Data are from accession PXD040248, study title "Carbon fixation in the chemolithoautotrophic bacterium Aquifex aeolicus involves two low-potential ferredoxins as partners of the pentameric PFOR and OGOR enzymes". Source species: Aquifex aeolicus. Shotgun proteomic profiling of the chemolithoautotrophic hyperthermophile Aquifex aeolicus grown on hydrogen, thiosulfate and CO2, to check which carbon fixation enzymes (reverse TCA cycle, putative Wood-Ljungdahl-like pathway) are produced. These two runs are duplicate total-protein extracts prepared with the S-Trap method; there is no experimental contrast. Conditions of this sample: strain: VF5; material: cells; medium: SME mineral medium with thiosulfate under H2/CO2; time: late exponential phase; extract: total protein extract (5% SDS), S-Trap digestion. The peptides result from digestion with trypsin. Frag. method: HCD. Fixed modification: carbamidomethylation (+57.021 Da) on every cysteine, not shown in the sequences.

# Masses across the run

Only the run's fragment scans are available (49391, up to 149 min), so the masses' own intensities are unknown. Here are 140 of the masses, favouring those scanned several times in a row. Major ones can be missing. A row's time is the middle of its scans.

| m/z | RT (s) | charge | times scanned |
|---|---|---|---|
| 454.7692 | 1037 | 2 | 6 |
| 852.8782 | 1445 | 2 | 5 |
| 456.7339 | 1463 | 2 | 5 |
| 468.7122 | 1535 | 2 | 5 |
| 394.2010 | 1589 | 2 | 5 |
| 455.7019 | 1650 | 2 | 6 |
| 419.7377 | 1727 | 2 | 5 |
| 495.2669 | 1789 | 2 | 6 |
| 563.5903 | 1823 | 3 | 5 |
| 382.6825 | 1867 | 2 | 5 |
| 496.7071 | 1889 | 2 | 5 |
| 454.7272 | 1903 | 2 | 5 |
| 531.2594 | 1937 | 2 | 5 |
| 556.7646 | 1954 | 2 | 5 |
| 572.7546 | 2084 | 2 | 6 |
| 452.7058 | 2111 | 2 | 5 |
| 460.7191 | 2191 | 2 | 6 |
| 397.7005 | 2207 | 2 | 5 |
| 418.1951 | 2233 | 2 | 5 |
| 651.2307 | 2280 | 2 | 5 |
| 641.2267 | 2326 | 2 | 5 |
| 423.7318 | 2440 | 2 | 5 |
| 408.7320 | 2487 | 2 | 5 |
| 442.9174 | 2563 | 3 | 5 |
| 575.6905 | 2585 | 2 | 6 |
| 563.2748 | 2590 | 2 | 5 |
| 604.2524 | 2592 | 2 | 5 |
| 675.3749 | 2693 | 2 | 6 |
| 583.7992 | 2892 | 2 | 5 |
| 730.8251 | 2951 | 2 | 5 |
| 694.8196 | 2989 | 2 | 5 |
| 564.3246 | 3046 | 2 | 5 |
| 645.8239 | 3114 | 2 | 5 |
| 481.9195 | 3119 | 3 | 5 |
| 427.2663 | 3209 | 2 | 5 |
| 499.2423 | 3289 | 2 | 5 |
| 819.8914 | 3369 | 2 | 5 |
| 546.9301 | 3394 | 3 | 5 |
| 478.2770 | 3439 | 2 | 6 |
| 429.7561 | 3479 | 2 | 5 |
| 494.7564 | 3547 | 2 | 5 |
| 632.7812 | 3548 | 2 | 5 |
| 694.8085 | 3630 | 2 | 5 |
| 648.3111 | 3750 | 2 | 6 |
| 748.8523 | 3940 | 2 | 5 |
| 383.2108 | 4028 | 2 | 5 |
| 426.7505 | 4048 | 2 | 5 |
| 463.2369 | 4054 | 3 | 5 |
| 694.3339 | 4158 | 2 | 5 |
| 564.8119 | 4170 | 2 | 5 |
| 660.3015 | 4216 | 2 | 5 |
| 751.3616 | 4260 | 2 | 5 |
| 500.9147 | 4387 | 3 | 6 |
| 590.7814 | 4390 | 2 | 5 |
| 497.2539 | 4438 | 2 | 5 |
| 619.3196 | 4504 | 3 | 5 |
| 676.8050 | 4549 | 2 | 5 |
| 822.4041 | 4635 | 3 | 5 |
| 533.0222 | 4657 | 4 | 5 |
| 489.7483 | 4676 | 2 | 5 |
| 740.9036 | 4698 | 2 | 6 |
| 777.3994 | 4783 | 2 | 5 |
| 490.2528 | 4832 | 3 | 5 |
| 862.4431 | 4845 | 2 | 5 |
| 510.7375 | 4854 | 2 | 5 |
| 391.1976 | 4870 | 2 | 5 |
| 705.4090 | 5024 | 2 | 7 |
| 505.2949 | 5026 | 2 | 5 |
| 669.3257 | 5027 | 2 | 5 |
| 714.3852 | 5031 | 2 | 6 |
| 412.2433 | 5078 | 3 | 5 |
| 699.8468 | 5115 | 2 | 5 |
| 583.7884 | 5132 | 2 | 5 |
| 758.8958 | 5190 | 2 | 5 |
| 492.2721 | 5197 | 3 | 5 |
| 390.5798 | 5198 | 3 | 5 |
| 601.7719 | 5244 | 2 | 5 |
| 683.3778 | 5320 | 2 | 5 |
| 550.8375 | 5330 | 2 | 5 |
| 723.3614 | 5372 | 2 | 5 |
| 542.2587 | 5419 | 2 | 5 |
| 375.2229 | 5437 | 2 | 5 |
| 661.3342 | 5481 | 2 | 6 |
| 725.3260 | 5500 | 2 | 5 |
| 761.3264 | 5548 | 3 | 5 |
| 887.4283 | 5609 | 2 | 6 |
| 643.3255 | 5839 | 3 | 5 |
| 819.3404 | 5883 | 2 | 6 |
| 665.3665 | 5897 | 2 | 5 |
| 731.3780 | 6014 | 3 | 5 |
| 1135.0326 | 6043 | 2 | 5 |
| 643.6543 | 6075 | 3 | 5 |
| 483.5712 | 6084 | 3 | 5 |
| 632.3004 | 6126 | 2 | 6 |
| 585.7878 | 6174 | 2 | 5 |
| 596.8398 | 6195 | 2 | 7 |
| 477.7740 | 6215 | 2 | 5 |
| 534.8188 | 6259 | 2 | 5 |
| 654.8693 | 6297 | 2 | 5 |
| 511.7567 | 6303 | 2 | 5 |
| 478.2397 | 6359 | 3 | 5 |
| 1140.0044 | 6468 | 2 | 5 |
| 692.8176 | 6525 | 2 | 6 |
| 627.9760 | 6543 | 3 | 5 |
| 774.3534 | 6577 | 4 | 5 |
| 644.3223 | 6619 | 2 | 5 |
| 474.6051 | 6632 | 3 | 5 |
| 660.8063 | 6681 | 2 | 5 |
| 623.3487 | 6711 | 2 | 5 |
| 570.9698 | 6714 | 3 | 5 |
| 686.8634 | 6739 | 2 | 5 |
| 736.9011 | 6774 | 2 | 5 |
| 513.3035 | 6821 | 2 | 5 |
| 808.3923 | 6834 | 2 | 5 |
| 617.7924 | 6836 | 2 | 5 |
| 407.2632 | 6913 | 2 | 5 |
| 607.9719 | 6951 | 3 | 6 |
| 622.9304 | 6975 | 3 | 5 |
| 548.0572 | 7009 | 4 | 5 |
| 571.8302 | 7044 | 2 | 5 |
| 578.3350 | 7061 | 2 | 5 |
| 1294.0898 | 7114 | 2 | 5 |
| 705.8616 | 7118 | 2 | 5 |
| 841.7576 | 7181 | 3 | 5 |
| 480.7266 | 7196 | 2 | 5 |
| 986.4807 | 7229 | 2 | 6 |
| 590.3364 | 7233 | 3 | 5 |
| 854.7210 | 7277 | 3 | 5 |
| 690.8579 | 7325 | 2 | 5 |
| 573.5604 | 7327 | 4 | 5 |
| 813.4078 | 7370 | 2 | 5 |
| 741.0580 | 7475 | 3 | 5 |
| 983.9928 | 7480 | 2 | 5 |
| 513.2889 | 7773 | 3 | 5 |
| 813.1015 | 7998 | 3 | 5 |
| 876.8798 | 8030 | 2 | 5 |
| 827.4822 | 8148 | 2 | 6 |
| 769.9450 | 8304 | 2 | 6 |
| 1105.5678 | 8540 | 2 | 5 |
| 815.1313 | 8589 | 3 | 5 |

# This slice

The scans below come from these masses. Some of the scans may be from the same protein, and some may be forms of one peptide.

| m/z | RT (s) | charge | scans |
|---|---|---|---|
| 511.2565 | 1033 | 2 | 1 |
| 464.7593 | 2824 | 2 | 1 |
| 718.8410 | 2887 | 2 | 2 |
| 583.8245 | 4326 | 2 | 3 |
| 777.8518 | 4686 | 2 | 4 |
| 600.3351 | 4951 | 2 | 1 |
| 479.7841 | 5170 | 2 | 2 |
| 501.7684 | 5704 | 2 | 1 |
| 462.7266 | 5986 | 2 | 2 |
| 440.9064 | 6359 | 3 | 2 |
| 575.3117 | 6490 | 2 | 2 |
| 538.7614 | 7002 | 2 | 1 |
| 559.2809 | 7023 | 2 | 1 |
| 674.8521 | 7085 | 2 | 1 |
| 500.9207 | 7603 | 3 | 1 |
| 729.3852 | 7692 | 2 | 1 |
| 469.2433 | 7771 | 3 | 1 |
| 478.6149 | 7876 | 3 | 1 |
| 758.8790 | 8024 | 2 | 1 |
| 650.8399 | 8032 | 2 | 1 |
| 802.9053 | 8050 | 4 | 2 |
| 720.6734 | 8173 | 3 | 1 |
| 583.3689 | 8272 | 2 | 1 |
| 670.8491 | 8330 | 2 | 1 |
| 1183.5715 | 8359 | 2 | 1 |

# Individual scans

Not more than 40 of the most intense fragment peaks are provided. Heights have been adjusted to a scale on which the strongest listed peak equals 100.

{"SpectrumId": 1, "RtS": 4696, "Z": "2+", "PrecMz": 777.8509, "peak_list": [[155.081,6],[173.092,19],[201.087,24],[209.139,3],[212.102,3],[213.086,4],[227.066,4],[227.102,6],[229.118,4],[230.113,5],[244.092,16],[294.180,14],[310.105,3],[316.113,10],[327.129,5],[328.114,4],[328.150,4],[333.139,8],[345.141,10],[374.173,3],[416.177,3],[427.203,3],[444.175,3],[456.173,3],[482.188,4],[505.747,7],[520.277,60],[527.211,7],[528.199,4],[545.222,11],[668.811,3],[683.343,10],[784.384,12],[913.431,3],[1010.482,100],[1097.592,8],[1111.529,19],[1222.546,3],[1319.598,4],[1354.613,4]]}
Candidate: AEDQTPETYPEFK
Probability: 99%
Source protein: DMSO reductase chain A (dmsA, O67280)
Identified fragments: 1010.482 y8, 520.277 y4, 201.087 b2, 173.092 a2, 1111.529 y9, 244.092 internal-DQ, 294.180 y2, 784.384 y6, 545.222 b5, 316.113 b3, 345.141 internal-DQT, 683.343 y5, 527.211 b5-H2O, 505.747 y8²⁺, 227.102 internal-PE, 230.113 internal-QT, 327.129 internal-DQT-H2O, 1354.613 y11, 528.199 b5-NH3, 328.150 internal-TPE, 444.175 b4, 416.177 a4, 913.431 y7, 374.173 internal-PEF, 668.811 y11-H2O²⁺, 1222.546 y10-NH3, 212.102 internal-QT-H2O

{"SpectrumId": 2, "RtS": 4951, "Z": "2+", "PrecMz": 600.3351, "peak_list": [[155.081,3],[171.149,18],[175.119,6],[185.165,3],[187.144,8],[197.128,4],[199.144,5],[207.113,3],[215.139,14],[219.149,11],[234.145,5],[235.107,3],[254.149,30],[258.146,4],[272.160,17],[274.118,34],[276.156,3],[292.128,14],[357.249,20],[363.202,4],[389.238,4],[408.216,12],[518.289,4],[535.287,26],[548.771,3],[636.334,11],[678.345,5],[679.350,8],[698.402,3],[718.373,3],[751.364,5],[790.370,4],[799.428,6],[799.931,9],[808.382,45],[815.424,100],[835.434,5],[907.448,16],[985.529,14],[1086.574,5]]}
Candidate: ITGIPAETIER
Probability: 99%
Source protein: DMSO reductase chain A (dmsA, O67280)
Identified fragments: 815.424 y7, 254.149 b3-H2O, 272.160 b3, 215.139 b2, 985.529 y9, 408.216 y7²⁺, 187.144 a2, 175.119 y1, 1086.574 y10, 197.128 b2-H2O, 518.289 y4, 718.373 y6
Looks chimeric with: GSFVGDTPGFSK, 2+, precursor 599.79. Ions: 234.145 y2, 292.128 b3, 535.287 y5, 636.334 y6, 751.364 y7, 808.382 y8, 907.448 y9

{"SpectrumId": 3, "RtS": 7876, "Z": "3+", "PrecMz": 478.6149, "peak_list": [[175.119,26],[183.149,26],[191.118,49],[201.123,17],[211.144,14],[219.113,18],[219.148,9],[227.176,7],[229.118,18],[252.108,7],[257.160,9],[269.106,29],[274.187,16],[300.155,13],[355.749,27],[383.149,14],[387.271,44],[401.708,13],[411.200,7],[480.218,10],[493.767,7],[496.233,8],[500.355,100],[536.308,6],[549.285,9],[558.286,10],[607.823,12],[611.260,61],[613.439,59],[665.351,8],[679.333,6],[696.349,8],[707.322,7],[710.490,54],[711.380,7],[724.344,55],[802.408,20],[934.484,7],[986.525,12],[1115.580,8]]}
Candidate: MHNLDLPLLLVR
Probability: 99%
Source protein: UspA domain-containing protein (aq_1024, O67136)
Identified fragments: 500.355 y4, 611.260 b5, 613.439 y5, 724.344 b6, 710.490 y6, 387.271 y3, 269.106 b2, 355.749 y6²⁺, 183.149 internal-LP-CO, 175.119 y1, 229.118 internal-LD, 201.123 internal-LD-CO, 274.187 y2, 211.144 internal-LP, 383.149 b3, 480.218 internal-HNLD, 257.160 y2-NH3, 496.233 b4, 696.349 a6, 934.484 b8, 227.176 internal-LL, 707.322 b6-NH3, 411.200 b7²⁺, 252.108 internal-HN

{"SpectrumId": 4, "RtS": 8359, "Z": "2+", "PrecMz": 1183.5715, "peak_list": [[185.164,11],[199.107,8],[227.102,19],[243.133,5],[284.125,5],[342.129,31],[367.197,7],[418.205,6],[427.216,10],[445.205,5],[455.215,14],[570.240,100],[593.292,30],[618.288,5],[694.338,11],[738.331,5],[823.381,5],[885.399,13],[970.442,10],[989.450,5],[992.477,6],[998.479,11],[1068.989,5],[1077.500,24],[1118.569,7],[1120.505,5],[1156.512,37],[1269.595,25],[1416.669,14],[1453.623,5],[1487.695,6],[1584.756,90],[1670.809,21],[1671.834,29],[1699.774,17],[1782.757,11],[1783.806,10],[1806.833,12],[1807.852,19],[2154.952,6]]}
Candidate: IVPEDLDPAFIGEFETPEGYK
Probability: 99%
Source protein: DMSO reductase chain A (dmsA, O67280)
Identified fragments: 570.240 y10-NH3²⁺, 1584.756 y14, 1156.512 y10, 342.129 internal-PED, 593.292 y5, 1269.595 y11, 1077.500 y19²⁺, 227.102 internal-PE, 1699.774 y15, 1416.669 y12, 455.215 internal-PEDL, 694.338 y6, 185.164 a2, 970.442 y8, 199.107 internal-TP, 367.197 y3, 1487.695 y13, 823.381 y7, 1068.989 y19-NH3²⁺, 284.125 internal-DPA

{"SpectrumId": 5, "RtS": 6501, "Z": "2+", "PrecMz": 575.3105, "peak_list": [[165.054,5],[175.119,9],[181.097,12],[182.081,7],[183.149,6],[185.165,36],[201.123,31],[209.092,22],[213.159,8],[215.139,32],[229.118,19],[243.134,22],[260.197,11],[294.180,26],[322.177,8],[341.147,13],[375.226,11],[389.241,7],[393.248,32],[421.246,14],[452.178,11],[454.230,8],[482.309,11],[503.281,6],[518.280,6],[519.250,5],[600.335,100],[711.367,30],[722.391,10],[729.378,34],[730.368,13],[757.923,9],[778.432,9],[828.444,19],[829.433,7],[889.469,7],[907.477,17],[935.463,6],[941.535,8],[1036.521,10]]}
Candidate: [-17.0265]-QPIVEPQDLK
Probability: 99%
Source protein: DMSO reductase chain A (dmsA, O67280)
Identified fragments: 600.335 y5, 185.165 internal-IV-CO, 729.378 y6, 393.248 a4, 201.123 internal-VE-CO, 711.367 y6-H2O, 294.180 a3, 209.092 b2, 828.444 y7, 229.118 internal-VE, 421.246 b4, 341.147 internal-PQD, 181.097 a2, 375.226 y3, 260.197 y2, 941.535 y8, 213.159 internal-IV, 454.230 internal-VEPQ, 322.177 b3, 503.281 y4

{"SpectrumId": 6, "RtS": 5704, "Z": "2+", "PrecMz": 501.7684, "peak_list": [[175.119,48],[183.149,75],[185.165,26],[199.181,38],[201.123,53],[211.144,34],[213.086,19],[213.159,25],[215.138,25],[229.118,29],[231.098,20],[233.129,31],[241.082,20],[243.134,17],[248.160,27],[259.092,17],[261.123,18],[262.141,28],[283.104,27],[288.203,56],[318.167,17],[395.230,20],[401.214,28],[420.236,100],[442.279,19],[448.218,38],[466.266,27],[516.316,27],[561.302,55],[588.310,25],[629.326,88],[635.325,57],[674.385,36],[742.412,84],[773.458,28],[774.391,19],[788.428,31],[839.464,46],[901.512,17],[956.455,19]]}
Candidate: YPLYAFTK
Probability: 99%
Source protein: DMSO reductase chain A (dmsA, O67280)
Identified fragments: 420.236 y7²⁺, 629.326 y5, 742.412 y6, 839.464 y7, 233.129 a2, 248.160 y2, 466.266 y4, 395.230 y3, 261.123 b2

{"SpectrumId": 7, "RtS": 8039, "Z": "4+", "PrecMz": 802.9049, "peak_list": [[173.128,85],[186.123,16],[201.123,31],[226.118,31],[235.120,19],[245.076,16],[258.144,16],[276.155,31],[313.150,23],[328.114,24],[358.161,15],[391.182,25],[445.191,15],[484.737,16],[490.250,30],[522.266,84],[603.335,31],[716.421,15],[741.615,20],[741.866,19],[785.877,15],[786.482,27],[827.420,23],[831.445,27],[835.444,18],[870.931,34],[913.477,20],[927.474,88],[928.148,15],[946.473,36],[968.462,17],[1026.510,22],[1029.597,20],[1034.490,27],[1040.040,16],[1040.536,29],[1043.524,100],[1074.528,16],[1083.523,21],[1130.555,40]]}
Candidate: SLDELEFGKPYGPHLGIPQSPDDLLVDEK
Probability: 99%
Source protein: DMSO reductase chain A (dmsA, O67280)
Identified fragments: 1043.524 y9, 927.474 b17²⁺, 173.128 a2, 522.266 y9²⁺, 1130.555 y10, 946.473 y8, 870.931 b16²⁺, 603.335 y5, 276.155 y2, 201.123 b2, 226.118 internal-PQ, 490.250 y4, 831.445 y7, 391.182 y3, 328.114 internal-PDD, 313.150 internal-PQS, 235.120 internal-PH, 186.123 internal-GK, 258.144 y2-H2O, 245.076 internal-DE, 445.191 b4, 716.421 y6, 785.877 b14²⁺, 358.161 internal-LDE

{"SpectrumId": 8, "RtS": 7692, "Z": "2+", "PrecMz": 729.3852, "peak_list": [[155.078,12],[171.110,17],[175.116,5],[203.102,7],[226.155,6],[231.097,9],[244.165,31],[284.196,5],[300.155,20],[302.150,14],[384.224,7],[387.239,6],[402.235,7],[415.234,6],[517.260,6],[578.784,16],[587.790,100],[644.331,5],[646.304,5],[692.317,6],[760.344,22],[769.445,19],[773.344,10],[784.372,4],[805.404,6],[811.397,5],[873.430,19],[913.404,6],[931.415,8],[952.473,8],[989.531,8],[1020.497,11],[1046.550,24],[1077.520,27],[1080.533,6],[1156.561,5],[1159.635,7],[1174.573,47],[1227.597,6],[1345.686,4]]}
Candidate: LGLPGFLNEDGTPK
Probability: 99%
Source protein: DMSO reductase chain A (dmsA, O67280)
Identified fragments: 587.790 y11²⁺, 1174.573 y11, 244.165 y2, 1077.520 y10, 760.344 y7, 873.430 y8, 171.110 b2, 578.784 y11-H2O²⁺, 302.150 internal-PGF, 1020.497 y9, 402.235 y4, 384.224 y4-H2O, 415.234 internal-LPGF, 517.260 y5, 226.155 y2-H2O, 644.331 y12²⁺, 646.304 y6, 1156.561 y11-H2O, 284.196 b3
Looks chimeric with: IGELGGYPDLSLPK, 2+, precursor 729.90. Ions: 300.155 b3, 769.445 y7, 989.531 y9, 1046.550 y10, 1159.635 y11

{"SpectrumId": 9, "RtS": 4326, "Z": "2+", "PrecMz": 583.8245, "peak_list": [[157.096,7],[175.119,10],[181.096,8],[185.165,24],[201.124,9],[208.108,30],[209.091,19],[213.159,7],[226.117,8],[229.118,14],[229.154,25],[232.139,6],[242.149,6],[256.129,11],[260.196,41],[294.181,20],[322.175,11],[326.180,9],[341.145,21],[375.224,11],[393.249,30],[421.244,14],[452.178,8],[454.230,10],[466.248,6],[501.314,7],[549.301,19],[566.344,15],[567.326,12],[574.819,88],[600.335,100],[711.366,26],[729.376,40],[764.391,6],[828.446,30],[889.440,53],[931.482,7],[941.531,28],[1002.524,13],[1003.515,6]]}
Compared with scan 5, the neutral mass is about 17.03 Da heavier. The peaks in common include that scan's y2, y3, y5, y6, y7 and y8. Moved by the same mass: scan 5's b2 to 226.117.
Candidate: QPIVEPQDLK
Probability: 99%
Source protein: DMSO reductase chain A (dmsA, O67280)
Identified fragments: 600.335 y5, 574.819 precursor-H2O²⁺, 889.440 b8-H2O, 260.196 y2, 729.376 y6, 828.446 y7, 208.108 b2-H2O, 941.531 y8, 711.366 y6-H2O, 185.165 internal-IV-CO, 341.145 internal-PQD, 549.301 b5-H2O, 209.091 b2-NH3, 421.244 b4-NH3, 229.118 internal-VE, 1002.524 b9-H2O, 322.175 b3-NH3, 375.224 y3, 454.230 internal-VEPQ, 201.124 internal-VE-CO, 226.117 b2, 213.159 internal-IV, 1003.515 b9-NH3

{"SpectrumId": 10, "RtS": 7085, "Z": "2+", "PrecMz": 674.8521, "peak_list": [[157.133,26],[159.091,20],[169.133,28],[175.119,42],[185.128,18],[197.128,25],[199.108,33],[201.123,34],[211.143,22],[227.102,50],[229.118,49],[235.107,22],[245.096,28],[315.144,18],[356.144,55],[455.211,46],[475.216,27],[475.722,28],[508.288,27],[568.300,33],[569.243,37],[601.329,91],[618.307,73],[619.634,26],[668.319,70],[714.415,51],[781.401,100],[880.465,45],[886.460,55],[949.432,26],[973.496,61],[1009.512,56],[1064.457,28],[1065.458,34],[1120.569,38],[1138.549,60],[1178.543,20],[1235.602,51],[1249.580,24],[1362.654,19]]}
Candidate: IPEEVIVSFCR
Probability: 99%
Source protein: UspA domain-containing protein (aq_1024, O67136)
Identified fragments: 781.401 y6, 618.307 y10²⁺, 668.319 y5, 1138.549 y9, 1009.512 y8, 356.144 internal-PEE, 1235.602 y10, 455.211 internal-PEEV, 880.465 y7, 175.119 y1, 569.243 y4, 568.300 b5, 211.143 b2

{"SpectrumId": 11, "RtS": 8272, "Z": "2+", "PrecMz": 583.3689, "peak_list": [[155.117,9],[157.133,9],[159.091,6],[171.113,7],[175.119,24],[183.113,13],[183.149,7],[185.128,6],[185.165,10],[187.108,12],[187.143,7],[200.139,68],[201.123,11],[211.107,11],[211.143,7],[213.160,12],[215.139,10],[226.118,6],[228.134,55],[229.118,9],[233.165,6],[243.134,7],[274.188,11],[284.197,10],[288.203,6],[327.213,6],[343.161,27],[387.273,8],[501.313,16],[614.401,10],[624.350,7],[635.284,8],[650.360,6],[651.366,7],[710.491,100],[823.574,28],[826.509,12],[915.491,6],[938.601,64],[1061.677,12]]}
Relative to scan 3, this peptide measures about 268.10 Da lighter. Recurring here: that scan's y1, y2, y3 and y6. Shifted by that mass: scan 3's b4 to 228.134 (b2 here), b5 to 343.161 (b3 here).
Candidate: NLDLPLLLVR
Probability: 99%
Source protein: UspA domain-containing protein (aq_1024, O67136)
Identified fragments: 710.491 y6, 200.139 a2, 938.601 y8, 228.134 b2, 823.574 y7, 343.161 b3, 175.119 y1, 213.160 internal-LV, 201.123 internal-LD-CO, 211.107 b2-NH3, 274.188 y2, 185.165 internal-LV-CO, 229.118 internal-LD, 387.273 y3, 211.143 internal-LP, 183.149 internal-LP-CO

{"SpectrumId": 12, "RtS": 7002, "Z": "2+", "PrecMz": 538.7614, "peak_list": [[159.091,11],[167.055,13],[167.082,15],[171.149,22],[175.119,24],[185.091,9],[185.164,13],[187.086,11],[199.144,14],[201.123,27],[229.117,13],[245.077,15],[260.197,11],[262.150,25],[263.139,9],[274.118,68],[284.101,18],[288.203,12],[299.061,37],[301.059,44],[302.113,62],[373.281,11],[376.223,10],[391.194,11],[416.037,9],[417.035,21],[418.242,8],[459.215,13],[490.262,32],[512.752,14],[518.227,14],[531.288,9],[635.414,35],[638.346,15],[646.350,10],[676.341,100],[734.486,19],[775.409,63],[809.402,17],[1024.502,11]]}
Candidate: DWVWVESR
Probability: 99%
Source protein: DMSO reductase chain A (dmsA, O67280)
Identified fragments: 676.341 y5, 274.118 a2, 775.409 y6, 302.113 b2, 490.262 y4, 201.123 internal-VE-CO, 262.150 y2, 175.119 y1, 284.101 b2-H2O, 229.117 internal-VE, 391.194 y3, 159.091 Imm-W

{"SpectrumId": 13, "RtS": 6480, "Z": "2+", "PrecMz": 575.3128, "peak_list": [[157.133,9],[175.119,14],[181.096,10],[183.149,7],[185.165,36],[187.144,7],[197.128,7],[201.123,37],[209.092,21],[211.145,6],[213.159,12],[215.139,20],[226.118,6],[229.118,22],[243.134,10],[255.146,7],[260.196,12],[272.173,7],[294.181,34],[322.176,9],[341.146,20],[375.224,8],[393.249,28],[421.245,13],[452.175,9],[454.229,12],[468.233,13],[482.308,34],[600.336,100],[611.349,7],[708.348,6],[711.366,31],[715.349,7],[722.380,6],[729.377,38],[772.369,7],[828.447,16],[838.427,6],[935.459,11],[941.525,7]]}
The same precursor as scan 5 and at about the same time. Recurring here: scan 5's b3, b4, y2, y3, y5, y6, y7 and y8.
Candidate: [-17.0265]-QPIVEPQDLK
Probability: 99%
Source protein: DMSO reductase chain A (dmsA, O67280)
Identified fragments: 600.336 y5, 729.377 y6, 201.123 internal-VE-CO, 185.165 internal-IV-CO, 294.181 a3, 711.366 y6-H2O, 393.249 a4, 229.118 internal-VE, 209.092 b2, 341.146 internal-PQD, 828.447 y7, 421.245 b4, 213.159 internal-IV, 454.229 internal-VEPQ, 260.196 y2, 181.096 a2, 322.176 b3, 375.224 y3, 941.525 y8, 183.149 internal-PI-CO, 211.145 internal-PI, 226.118 internal-PQ

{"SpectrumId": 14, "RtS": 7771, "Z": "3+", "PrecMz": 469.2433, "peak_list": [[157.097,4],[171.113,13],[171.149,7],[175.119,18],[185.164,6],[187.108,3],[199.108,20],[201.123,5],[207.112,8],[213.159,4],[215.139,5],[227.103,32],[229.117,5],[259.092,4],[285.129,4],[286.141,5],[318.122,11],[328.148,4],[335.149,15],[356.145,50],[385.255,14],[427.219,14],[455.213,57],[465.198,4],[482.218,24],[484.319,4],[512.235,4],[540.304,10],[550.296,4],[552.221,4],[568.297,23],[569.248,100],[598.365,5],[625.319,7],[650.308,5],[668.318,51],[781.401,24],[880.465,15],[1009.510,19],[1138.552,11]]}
Compared with scan 10, this peptide measures about 57.02 Da heavier. Shared peaks include that scan's y1, y4, y5, y6, y7, y8 and y9. Moved by the same mass: scan 10's b5 to 625.319 (b6 here).
Candidate: GIPEEVIVSFCR
Probability: 99%
Source protein: UspA domain-containing protein (aq_1024, O67136)
Identified fragments: 569.248 y4, 455.213 internal-PEEV, 668.318 y5, 356.145 internal-PEE, 227.103 internal-PE, 482.218 y3, 781.401 y6, 568.297 internal-PEEVI, 199.108 internal-PE-CO, 1009.510 y8, 175.119 y1, 335.149 y2, 880.465 y7, 171.113 b2, 1138.552 y9, 318.122 y2-NH3, 625.319 b6, 185.164 internal-VI-CO, 201.123 internal-EV-CO, 650.308 y5-H2O, 229.117 internal-EV, 213.159 internal-VI, 285.129 y4²⁺, 259.092 internal-EE, 552.221 y4-NH3, 187.108 internal-VS

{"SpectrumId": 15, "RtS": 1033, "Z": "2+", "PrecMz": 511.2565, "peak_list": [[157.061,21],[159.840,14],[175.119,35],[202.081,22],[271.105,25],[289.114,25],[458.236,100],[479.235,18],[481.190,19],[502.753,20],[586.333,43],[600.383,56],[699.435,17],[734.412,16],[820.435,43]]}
Candidate: SNSFKPADR
Probability: 99%
Source protein: DMSO reductase chain A (dmsA, O67280)
Identified fragments: 458.236 y4, 586.333 y5, 820.435 y7, 175.119 y1, 289.114 b3, 271.105 b3-H2O, 202.081 b2

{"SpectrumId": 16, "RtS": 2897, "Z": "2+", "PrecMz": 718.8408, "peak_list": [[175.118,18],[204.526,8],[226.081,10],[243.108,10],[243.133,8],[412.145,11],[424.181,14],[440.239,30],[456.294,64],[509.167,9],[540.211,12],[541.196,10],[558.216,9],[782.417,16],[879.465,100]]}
Candidate: EGENQPPNDPAIR
Probability: 90%
Source protein: DMSO reductase chain A (dmsA, O67280)
Identified fragments: 879.465 y8, 456.294 y4, 440.239 y8²⁺, 175.118 y1, 782.417 y7, 424.181 internal-PPND, 540.211 b5-H2O, 412.145 b4-H2O, 243.108 internal-NQ, 558.216 b5

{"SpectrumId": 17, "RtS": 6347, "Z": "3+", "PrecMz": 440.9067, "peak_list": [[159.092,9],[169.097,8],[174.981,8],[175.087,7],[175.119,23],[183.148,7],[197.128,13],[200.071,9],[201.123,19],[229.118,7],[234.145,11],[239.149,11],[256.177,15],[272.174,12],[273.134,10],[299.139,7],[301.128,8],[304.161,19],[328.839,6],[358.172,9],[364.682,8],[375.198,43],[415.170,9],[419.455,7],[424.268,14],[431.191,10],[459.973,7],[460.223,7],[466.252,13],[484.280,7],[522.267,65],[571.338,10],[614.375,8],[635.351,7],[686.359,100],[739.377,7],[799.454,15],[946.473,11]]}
Candidate: VRPAFDIFAER
Probability: 99%
Source protein: DMSO reductase chain A (dmsA, O67280)
Identified fragments: 686.359 b6, 522.267 y4, 375.198 y3, 175.119 y1, 304.161 y2, 201.123 internal-DI-CO, 256.177 b2, 424.268 b4, 239.149 b2-NH3, 571.338 b5, 431.191 internal-PAFD, 358.172 y3-NH3, 169.097 internal-PA, 635.351 y5, 229.118 internal-DI

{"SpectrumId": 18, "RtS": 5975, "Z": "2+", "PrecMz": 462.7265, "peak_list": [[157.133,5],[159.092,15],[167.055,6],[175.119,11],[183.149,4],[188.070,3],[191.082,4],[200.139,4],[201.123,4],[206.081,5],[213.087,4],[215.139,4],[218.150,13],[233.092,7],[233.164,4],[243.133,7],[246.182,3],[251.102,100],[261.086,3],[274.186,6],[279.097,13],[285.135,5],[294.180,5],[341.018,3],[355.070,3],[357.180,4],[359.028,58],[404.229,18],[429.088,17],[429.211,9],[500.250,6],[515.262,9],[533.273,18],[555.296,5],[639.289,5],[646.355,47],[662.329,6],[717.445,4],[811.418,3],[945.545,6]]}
Candidate: DYLEWAK
Probability: 98%
Source protein: DMSO reductase chain A (dmsA, O67280)
Identified fragments: 251.102 a2, 646.355 y5, 533.273 y4, 404.229 y3, 159.092 Imm-W, 279.097 b2, 218.150 y2, 429.211 internal-LEW, 515.262 y4-H2O, 243.133 internal-LE, 500.250 internal-LEWA, 201.123 y2-NH3, 200.139 y2-H2O, 215.139 internal-LE-CO, 261.086 b2-H2O

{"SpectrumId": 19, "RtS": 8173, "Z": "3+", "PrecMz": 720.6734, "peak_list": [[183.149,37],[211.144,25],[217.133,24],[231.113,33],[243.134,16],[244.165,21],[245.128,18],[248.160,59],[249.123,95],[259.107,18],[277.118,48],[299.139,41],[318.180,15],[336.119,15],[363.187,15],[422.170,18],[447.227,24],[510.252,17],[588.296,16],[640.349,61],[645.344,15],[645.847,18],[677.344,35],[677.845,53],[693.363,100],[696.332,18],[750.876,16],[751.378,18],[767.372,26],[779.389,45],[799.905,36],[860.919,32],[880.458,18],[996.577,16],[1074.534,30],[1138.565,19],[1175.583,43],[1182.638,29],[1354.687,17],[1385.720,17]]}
Candidate: EFYYGDPITGHLAWFDTK
Probability: 99%
Source protein: DMSO reductase chain A (dmsA, O67280)
Identified fragments: 693.363 y12²⁺, 249.123 a2, 248.160 y2, 277.118 b2, 779.389 y14²⁺, 1175.583 y10, 183.149 internal-PI-CO, 860.919 y15²⁺, 1074.534 y9, 767.372 y6, 211.144 internal-PI, 696.332 y5, 751.378 y13²⁺ M+1, 259.107 b2-H2O, 422.170 b3-H2O, 880.458 y7, 1385.720 y12, 510.252 y4, 588.296 y10²⁺, 750.876 y13²⁺, 336.119 internal-YGD, 363.187 y3

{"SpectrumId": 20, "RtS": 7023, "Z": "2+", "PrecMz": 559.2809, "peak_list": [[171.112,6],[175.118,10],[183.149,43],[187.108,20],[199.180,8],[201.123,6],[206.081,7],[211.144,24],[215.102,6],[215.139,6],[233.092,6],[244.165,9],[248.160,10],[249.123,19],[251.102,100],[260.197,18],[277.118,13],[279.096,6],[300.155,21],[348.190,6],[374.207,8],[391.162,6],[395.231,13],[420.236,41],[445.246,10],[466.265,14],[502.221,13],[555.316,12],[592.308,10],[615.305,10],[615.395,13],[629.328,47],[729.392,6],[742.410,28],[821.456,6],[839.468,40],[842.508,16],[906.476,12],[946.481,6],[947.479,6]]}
Relative to scan 6, this peptide measures about 115.02 Da heavier. Shared peaks include that scan's y2, y3, y4, y5, y6, y7 and y7²⁺.
Candidate: DYPLYAFTK
Probability: 99%
Source protein: DMSO reductase chain A (dmsA, O67280)
Identified fragments: 251.102 a2, 629.328 y5, 183.149 internal-PL-CO, 420.236 y7²⁺, 839.468 y7, 742.410 y6, 211.144 internal-PL, 249.123 internal-FT, 466.265 y4, 395.231 y3, 445.246 internal-PLYA, 248.160 y2, 592.308 internal-PLYAF, 374.207 internal-YPL, 279.096 b2, 348.190 internal-LYA, 821.456 y7-H2O

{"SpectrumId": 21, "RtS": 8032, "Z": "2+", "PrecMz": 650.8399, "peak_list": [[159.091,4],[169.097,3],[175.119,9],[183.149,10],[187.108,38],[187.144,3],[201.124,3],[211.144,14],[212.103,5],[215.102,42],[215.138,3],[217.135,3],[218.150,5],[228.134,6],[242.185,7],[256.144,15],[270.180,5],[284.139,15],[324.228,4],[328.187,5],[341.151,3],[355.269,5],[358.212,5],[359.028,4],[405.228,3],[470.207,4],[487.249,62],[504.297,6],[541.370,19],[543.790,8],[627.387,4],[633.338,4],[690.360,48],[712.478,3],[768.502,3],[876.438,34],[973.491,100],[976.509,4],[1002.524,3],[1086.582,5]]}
Candidate: DVLPWGEVMVR
Probability: 99%
Source protein: DMSO reductase chain A (dmsA, O67280)
Identified fragments: 973.491 y8, 487.249 y8²⁺, 690.360 y6, 215.102 b2, 187.108 a2, 876.438 y7, 284.139 internal-PW, 256.144 internal-PW-CO, 211.144 internal-LP, 183.149 internal-LP-CO, 175.119 y1, 543.790 y9²⁺, 504.297 y4, 1086.582 y9, 328.187 b3, 159.091 Imm-W, 633.338 y5, 405.228 y3

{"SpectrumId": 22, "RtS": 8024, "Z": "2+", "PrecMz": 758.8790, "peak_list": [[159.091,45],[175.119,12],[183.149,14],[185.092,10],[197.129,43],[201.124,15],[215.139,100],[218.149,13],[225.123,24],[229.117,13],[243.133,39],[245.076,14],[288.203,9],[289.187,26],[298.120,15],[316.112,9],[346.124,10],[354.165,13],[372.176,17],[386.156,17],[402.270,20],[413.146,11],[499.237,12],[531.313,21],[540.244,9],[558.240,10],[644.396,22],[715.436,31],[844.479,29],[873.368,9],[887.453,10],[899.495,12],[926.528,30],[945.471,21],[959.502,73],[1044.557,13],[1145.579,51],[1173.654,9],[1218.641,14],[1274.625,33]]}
Candidate: EIEWDEALEIAAK
Probability: 99%
Source protein: DMSO reductase chain A (dmsA, O67280)
Identified fragments: 215.139 a2, 959.502 y9, 1145.579 y10, 159.091 Imm-W, 243.133 b2, 1274.625 y11, 715.436 y7, 844.479 y8, 289.187 y3, 225.123 b2-H2O, 644.396 y6, 531.313 y5, 402.270 y4, 372.176 b3, 201.124 y2-NH3, 245.076 internal-DE, 354.165 b3-H2O, 218.149 y2, 540.244 b4-H2O, 316.112 internal-DEA, 873.368 b7

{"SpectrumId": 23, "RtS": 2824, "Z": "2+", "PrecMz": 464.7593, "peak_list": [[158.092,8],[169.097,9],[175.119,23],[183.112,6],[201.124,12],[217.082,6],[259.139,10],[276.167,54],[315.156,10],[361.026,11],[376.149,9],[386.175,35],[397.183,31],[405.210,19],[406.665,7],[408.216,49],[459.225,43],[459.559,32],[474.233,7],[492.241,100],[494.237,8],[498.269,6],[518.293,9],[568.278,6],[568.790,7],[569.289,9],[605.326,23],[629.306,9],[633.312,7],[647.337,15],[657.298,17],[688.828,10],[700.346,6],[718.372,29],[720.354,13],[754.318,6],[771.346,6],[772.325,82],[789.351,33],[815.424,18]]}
Relative to scan 2, this peptide measures about 271.15 Da lighter. Recurring here: that scan's y1, y4, y6, y7 and y7²⁺.
Candidate: IPAETIER
Probability: 98%
Source protein: DMSO reductase chain A (dmsA, O67280)
Identified fragments: 408.216 y7²⁺, 718.372 y6, 175.119 y1, 815.424 y7, 647.337 y5, 518.293 y4, 158.092 y1-NH3

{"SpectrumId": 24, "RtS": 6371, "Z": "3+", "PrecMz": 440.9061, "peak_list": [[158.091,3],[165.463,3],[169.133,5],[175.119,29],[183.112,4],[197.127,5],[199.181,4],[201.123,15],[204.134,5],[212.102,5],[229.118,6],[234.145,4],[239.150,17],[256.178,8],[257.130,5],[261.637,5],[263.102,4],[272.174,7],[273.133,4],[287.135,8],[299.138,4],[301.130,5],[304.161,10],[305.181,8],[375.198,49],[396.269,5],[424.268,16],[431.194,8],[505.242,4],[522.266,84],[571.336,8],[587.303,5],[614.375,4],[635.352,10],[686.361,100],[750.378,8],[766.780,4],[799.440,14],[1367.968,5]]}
The same precursor as scan 17 and at about the same time. Shared peaks include that scan's b4, b5, b6, y1, y2, y3, y4 and y5.
Candidate: VRPAFDIFAER
Probability: 99%
Source protein: DMSO reductase chain A (dmsA, O67280)
Identified fragments: 686.361 b6, 522.266 y4, 375.198 y3, 175.119 y1, 239.150 b2-NH3, 424.268 b4, 201.123 internal-DI-CO, 799.440 b7, 635.352 y5, 304.161 y2, 256.178 b2, 287.135 y2-NH3, 431.194 internal-PAFD, 571.336 b5, 750.378 y6, 229.118 internal-DI, 396.269 a4, 261.637 y4²⁺, 263.102 internal-FD, 505.242 y4-NH3, 158.091 y1-NH3

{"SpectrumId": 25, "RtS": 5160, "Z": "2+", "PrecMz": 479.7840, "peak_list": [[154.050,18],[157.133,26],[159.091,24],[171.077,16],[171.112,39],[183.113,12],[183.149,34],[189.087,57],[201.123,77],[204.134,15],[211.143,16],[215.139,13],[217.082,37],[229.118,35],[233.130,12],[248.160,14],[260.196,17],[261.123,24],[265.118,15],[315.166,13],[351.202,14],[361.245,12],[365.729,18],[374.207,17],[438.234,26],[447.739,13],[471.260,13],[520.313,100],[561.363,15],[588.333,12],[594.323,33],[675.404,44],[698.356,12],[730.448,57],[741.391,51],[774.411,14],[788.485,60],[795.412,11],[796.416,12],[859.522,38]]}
Candidate: VEPLPYIK
Probability: 75%
Source protein: DMSO reductase chain A (dmsA, O67280), if the peptide is right
Identified fragments: 520.313 y4, 201.123 a2, 730.448 y6, 229.118 b2, 365.729 y6²⁺, 260.196 y2, 374.207 internal-LPY, 471.260 internal-PLPY
Looks chimeric with: VALNSLITK, 2+, precursor 479.80. Ions: 171.112 b2, 248.160 y2, 361.245 y3, 561.363 y5, 675.404 y6, 788.485 y7, 859.522 y8

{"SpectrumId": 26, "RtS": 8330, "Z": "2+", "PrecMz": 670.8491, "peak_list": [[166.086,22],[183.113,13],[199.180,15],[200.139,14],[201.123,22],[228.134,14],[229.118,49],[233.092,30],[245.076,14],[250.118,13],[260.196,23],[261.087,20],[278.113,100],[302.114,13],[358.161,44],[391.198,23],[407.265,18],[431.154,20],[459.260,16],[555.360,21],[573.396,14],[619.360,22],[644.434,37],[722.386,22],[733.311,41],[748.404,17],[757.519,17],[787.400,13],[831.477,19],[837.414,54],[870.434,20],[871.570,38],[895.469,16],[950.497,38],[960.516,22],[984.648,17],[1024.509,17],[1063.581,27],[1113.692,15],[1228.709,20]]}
Candidate: YNLIDWEFLK
Probability: 99%
Source protein: DMSO reductase chain A (dmsA, O67280)
Identified fragments: 278.113 b2, 837.414 y6, 950.497 y7, 1063.581 y8, 260.196 y2, 391.198 b3, 722.386 y5, 431.154 internal-DWE, 261.087 b2-NH3, 407.265 y3, 250.118 a2

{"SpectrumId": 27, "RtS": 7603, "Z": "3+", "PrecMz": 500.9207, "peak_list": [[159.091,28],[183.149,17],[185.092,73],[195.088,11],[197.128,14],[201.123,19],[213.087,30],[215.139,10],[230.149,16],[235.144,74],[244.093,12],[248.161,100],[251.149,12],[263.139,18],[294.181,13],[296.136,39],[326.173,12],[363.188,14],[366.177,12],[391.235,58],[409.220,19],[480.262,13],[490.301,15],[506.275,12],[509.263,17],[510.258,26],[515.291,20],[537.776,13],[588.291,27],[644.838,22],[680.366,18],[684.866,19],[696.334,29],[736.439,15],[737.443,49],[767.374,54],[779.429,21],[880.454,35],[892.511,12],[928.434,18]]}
Against scan 19, the neutral mass is about 659.26 Da lighter. Recurring here: that scan's y2, y3, y4, y5, y6, y7 and y10²⁺.
Candidate: DPITGHLAWFDTK
Probability: 99%
Source protein: DMSO reductase chain A (dmsA, O67280)
Identified fragments: 248.161 y2, 185.092 a2, 767.374 y6, 296.136 internal-TGH, 880.454 y7, 213.087 b2, 696.334 y5, 159.091 Imm-W, 588.291 y10²⁺, 510.258 y4, 644.838 y11²⁺, 409.220 internal-ITGH, 509.263 y8²⁺, 230.149 y2-H2O, 197.128 internal-IT-H2O, 363.188 y3, 537.776 y9²⁺, 326.173 b3, 506.275 internal-PITGH, 251.149 internal-HL, 195.088 internal-GH, 215.139 internal-IT

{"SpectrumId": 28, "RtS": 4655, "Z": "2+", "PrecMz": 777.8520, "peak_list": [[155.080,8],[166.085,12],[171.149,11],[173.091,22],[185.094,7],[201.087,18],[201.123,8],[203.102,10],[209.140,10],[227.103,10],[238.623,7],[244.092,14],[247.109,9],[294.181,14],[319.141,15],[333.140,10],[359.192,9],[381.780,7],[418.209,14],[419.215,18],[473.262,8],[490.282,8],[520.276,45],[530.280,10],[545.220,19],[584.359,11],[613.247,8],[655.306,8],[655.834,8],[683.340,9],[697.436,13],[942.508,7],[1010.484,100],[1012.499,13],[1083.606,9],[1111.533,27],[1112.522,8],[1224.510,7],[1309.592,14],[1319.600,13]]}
Same precursor as scan 1. Recurring here: scan 1's b2, b5, y2, y4, y5, y8 and y9.
Candidate: AEDQTPETYPEFK
Probability: 99%
Source protein: DMSO reductase chain A (dmsA, O67280)
Identified fragments: 1010.484 y8, 520.276 y4, 1111.533 y9, 173.091 a2, 545.220 b5, 201.087 b2, 294.181 y2, 244.092 internal-DQ, 227.103 internal-PE, 683.340 y5

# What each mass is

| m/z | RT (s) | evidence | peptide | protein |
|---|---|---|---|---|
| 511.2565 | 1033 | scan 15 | SNSFKPADR | dmsA |
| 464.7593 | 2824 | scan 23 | IPAETIER | dmsA |
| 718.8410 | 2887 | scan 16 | EGENQPPNDPAIR | dmsA |
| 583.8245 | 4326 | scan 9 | QPIVEPQDLK | dmsA |
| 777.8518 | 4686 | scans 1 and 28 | AEDQTPETYPEFK | dmsA |
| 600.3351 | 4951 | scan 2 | ITGIPAETIER | dmsA |
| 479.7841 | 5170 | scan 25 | VEPLPYIK (uncertain) | dmsA, if the peptide is right |
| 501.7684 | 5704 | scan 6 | YPLYAFTK | dmsA |
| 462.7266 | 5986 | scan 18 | DYLEWAK | dmsA |
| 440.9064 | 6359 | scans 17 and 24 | VRPAFDIFAER | dmsA |
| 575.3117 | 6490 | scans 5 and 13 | [-17.0265]-QPIVEPQDLK | dmsA |
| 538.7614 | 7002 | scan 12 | DWVWVESR | dmsA |
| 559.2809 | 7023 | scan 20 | DYPLYAFTK | dmsA |
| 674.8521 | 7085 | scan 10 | IPEEVIVSFCR | UspA domain-containing protein (O67136) |
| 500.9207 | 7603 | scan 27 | DPITGHLAWFDTK | dmsA |
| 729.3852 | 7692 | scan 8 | LGLPGFLNEDGTPK | dmsA |
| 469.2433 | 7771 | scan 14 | GIPEEVIVSFCR | UspA domain-containing protein (O67136) |
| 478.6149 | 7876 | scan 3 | MHNLDLPLLLVR | UspA domain-containing protein (O67136) |
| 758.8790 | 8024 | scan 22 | EIEWDEALEIAAK | dmsA |
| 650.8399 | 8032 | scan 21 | DVLPWGEVMVR | dmsA |
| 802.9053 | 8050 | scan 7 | SLDELEFGKPYGPHLGIPQSPDDLLVDEK | dmsA |
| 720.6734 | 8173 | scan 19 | EFYYGDPITGHLAWFDTK | dmsA |
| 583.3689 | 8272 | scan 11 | NLDLPLLLVR | UspA domain-containing protein (O67136) |
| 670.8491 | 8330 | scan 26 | YNLIDWEFLK | dmsA |
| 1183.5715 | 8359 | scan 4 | IVPEDLDPAFIGEFETPEGYK | dmsA |

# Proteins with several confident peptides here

- Scans 1, 2, 4, 5, 6, 7, 8, 9, 12, 13, 15, 16, 17, 18, 19, 20, 21, 22, 23, 24, 26, 27 and 28: 19 peptides of DMSO reductase chain A (dmsA, O67280). These scans cover residues 119-131, 273-282, 318-358, 371-381, 475-503, 628-637, 642-652, 657-670, 738-744, 776-788, 813-821, 862-869, 930-947 and 953-965 of its 984 residues. Scan 25 may belong here too.
- Scans 3, 10, 11 and 14: 4 peptides of UspA domain-containing protein (aq_1024, O67136). These scans cover residues 223-234 and 264-275 of its 281 residues.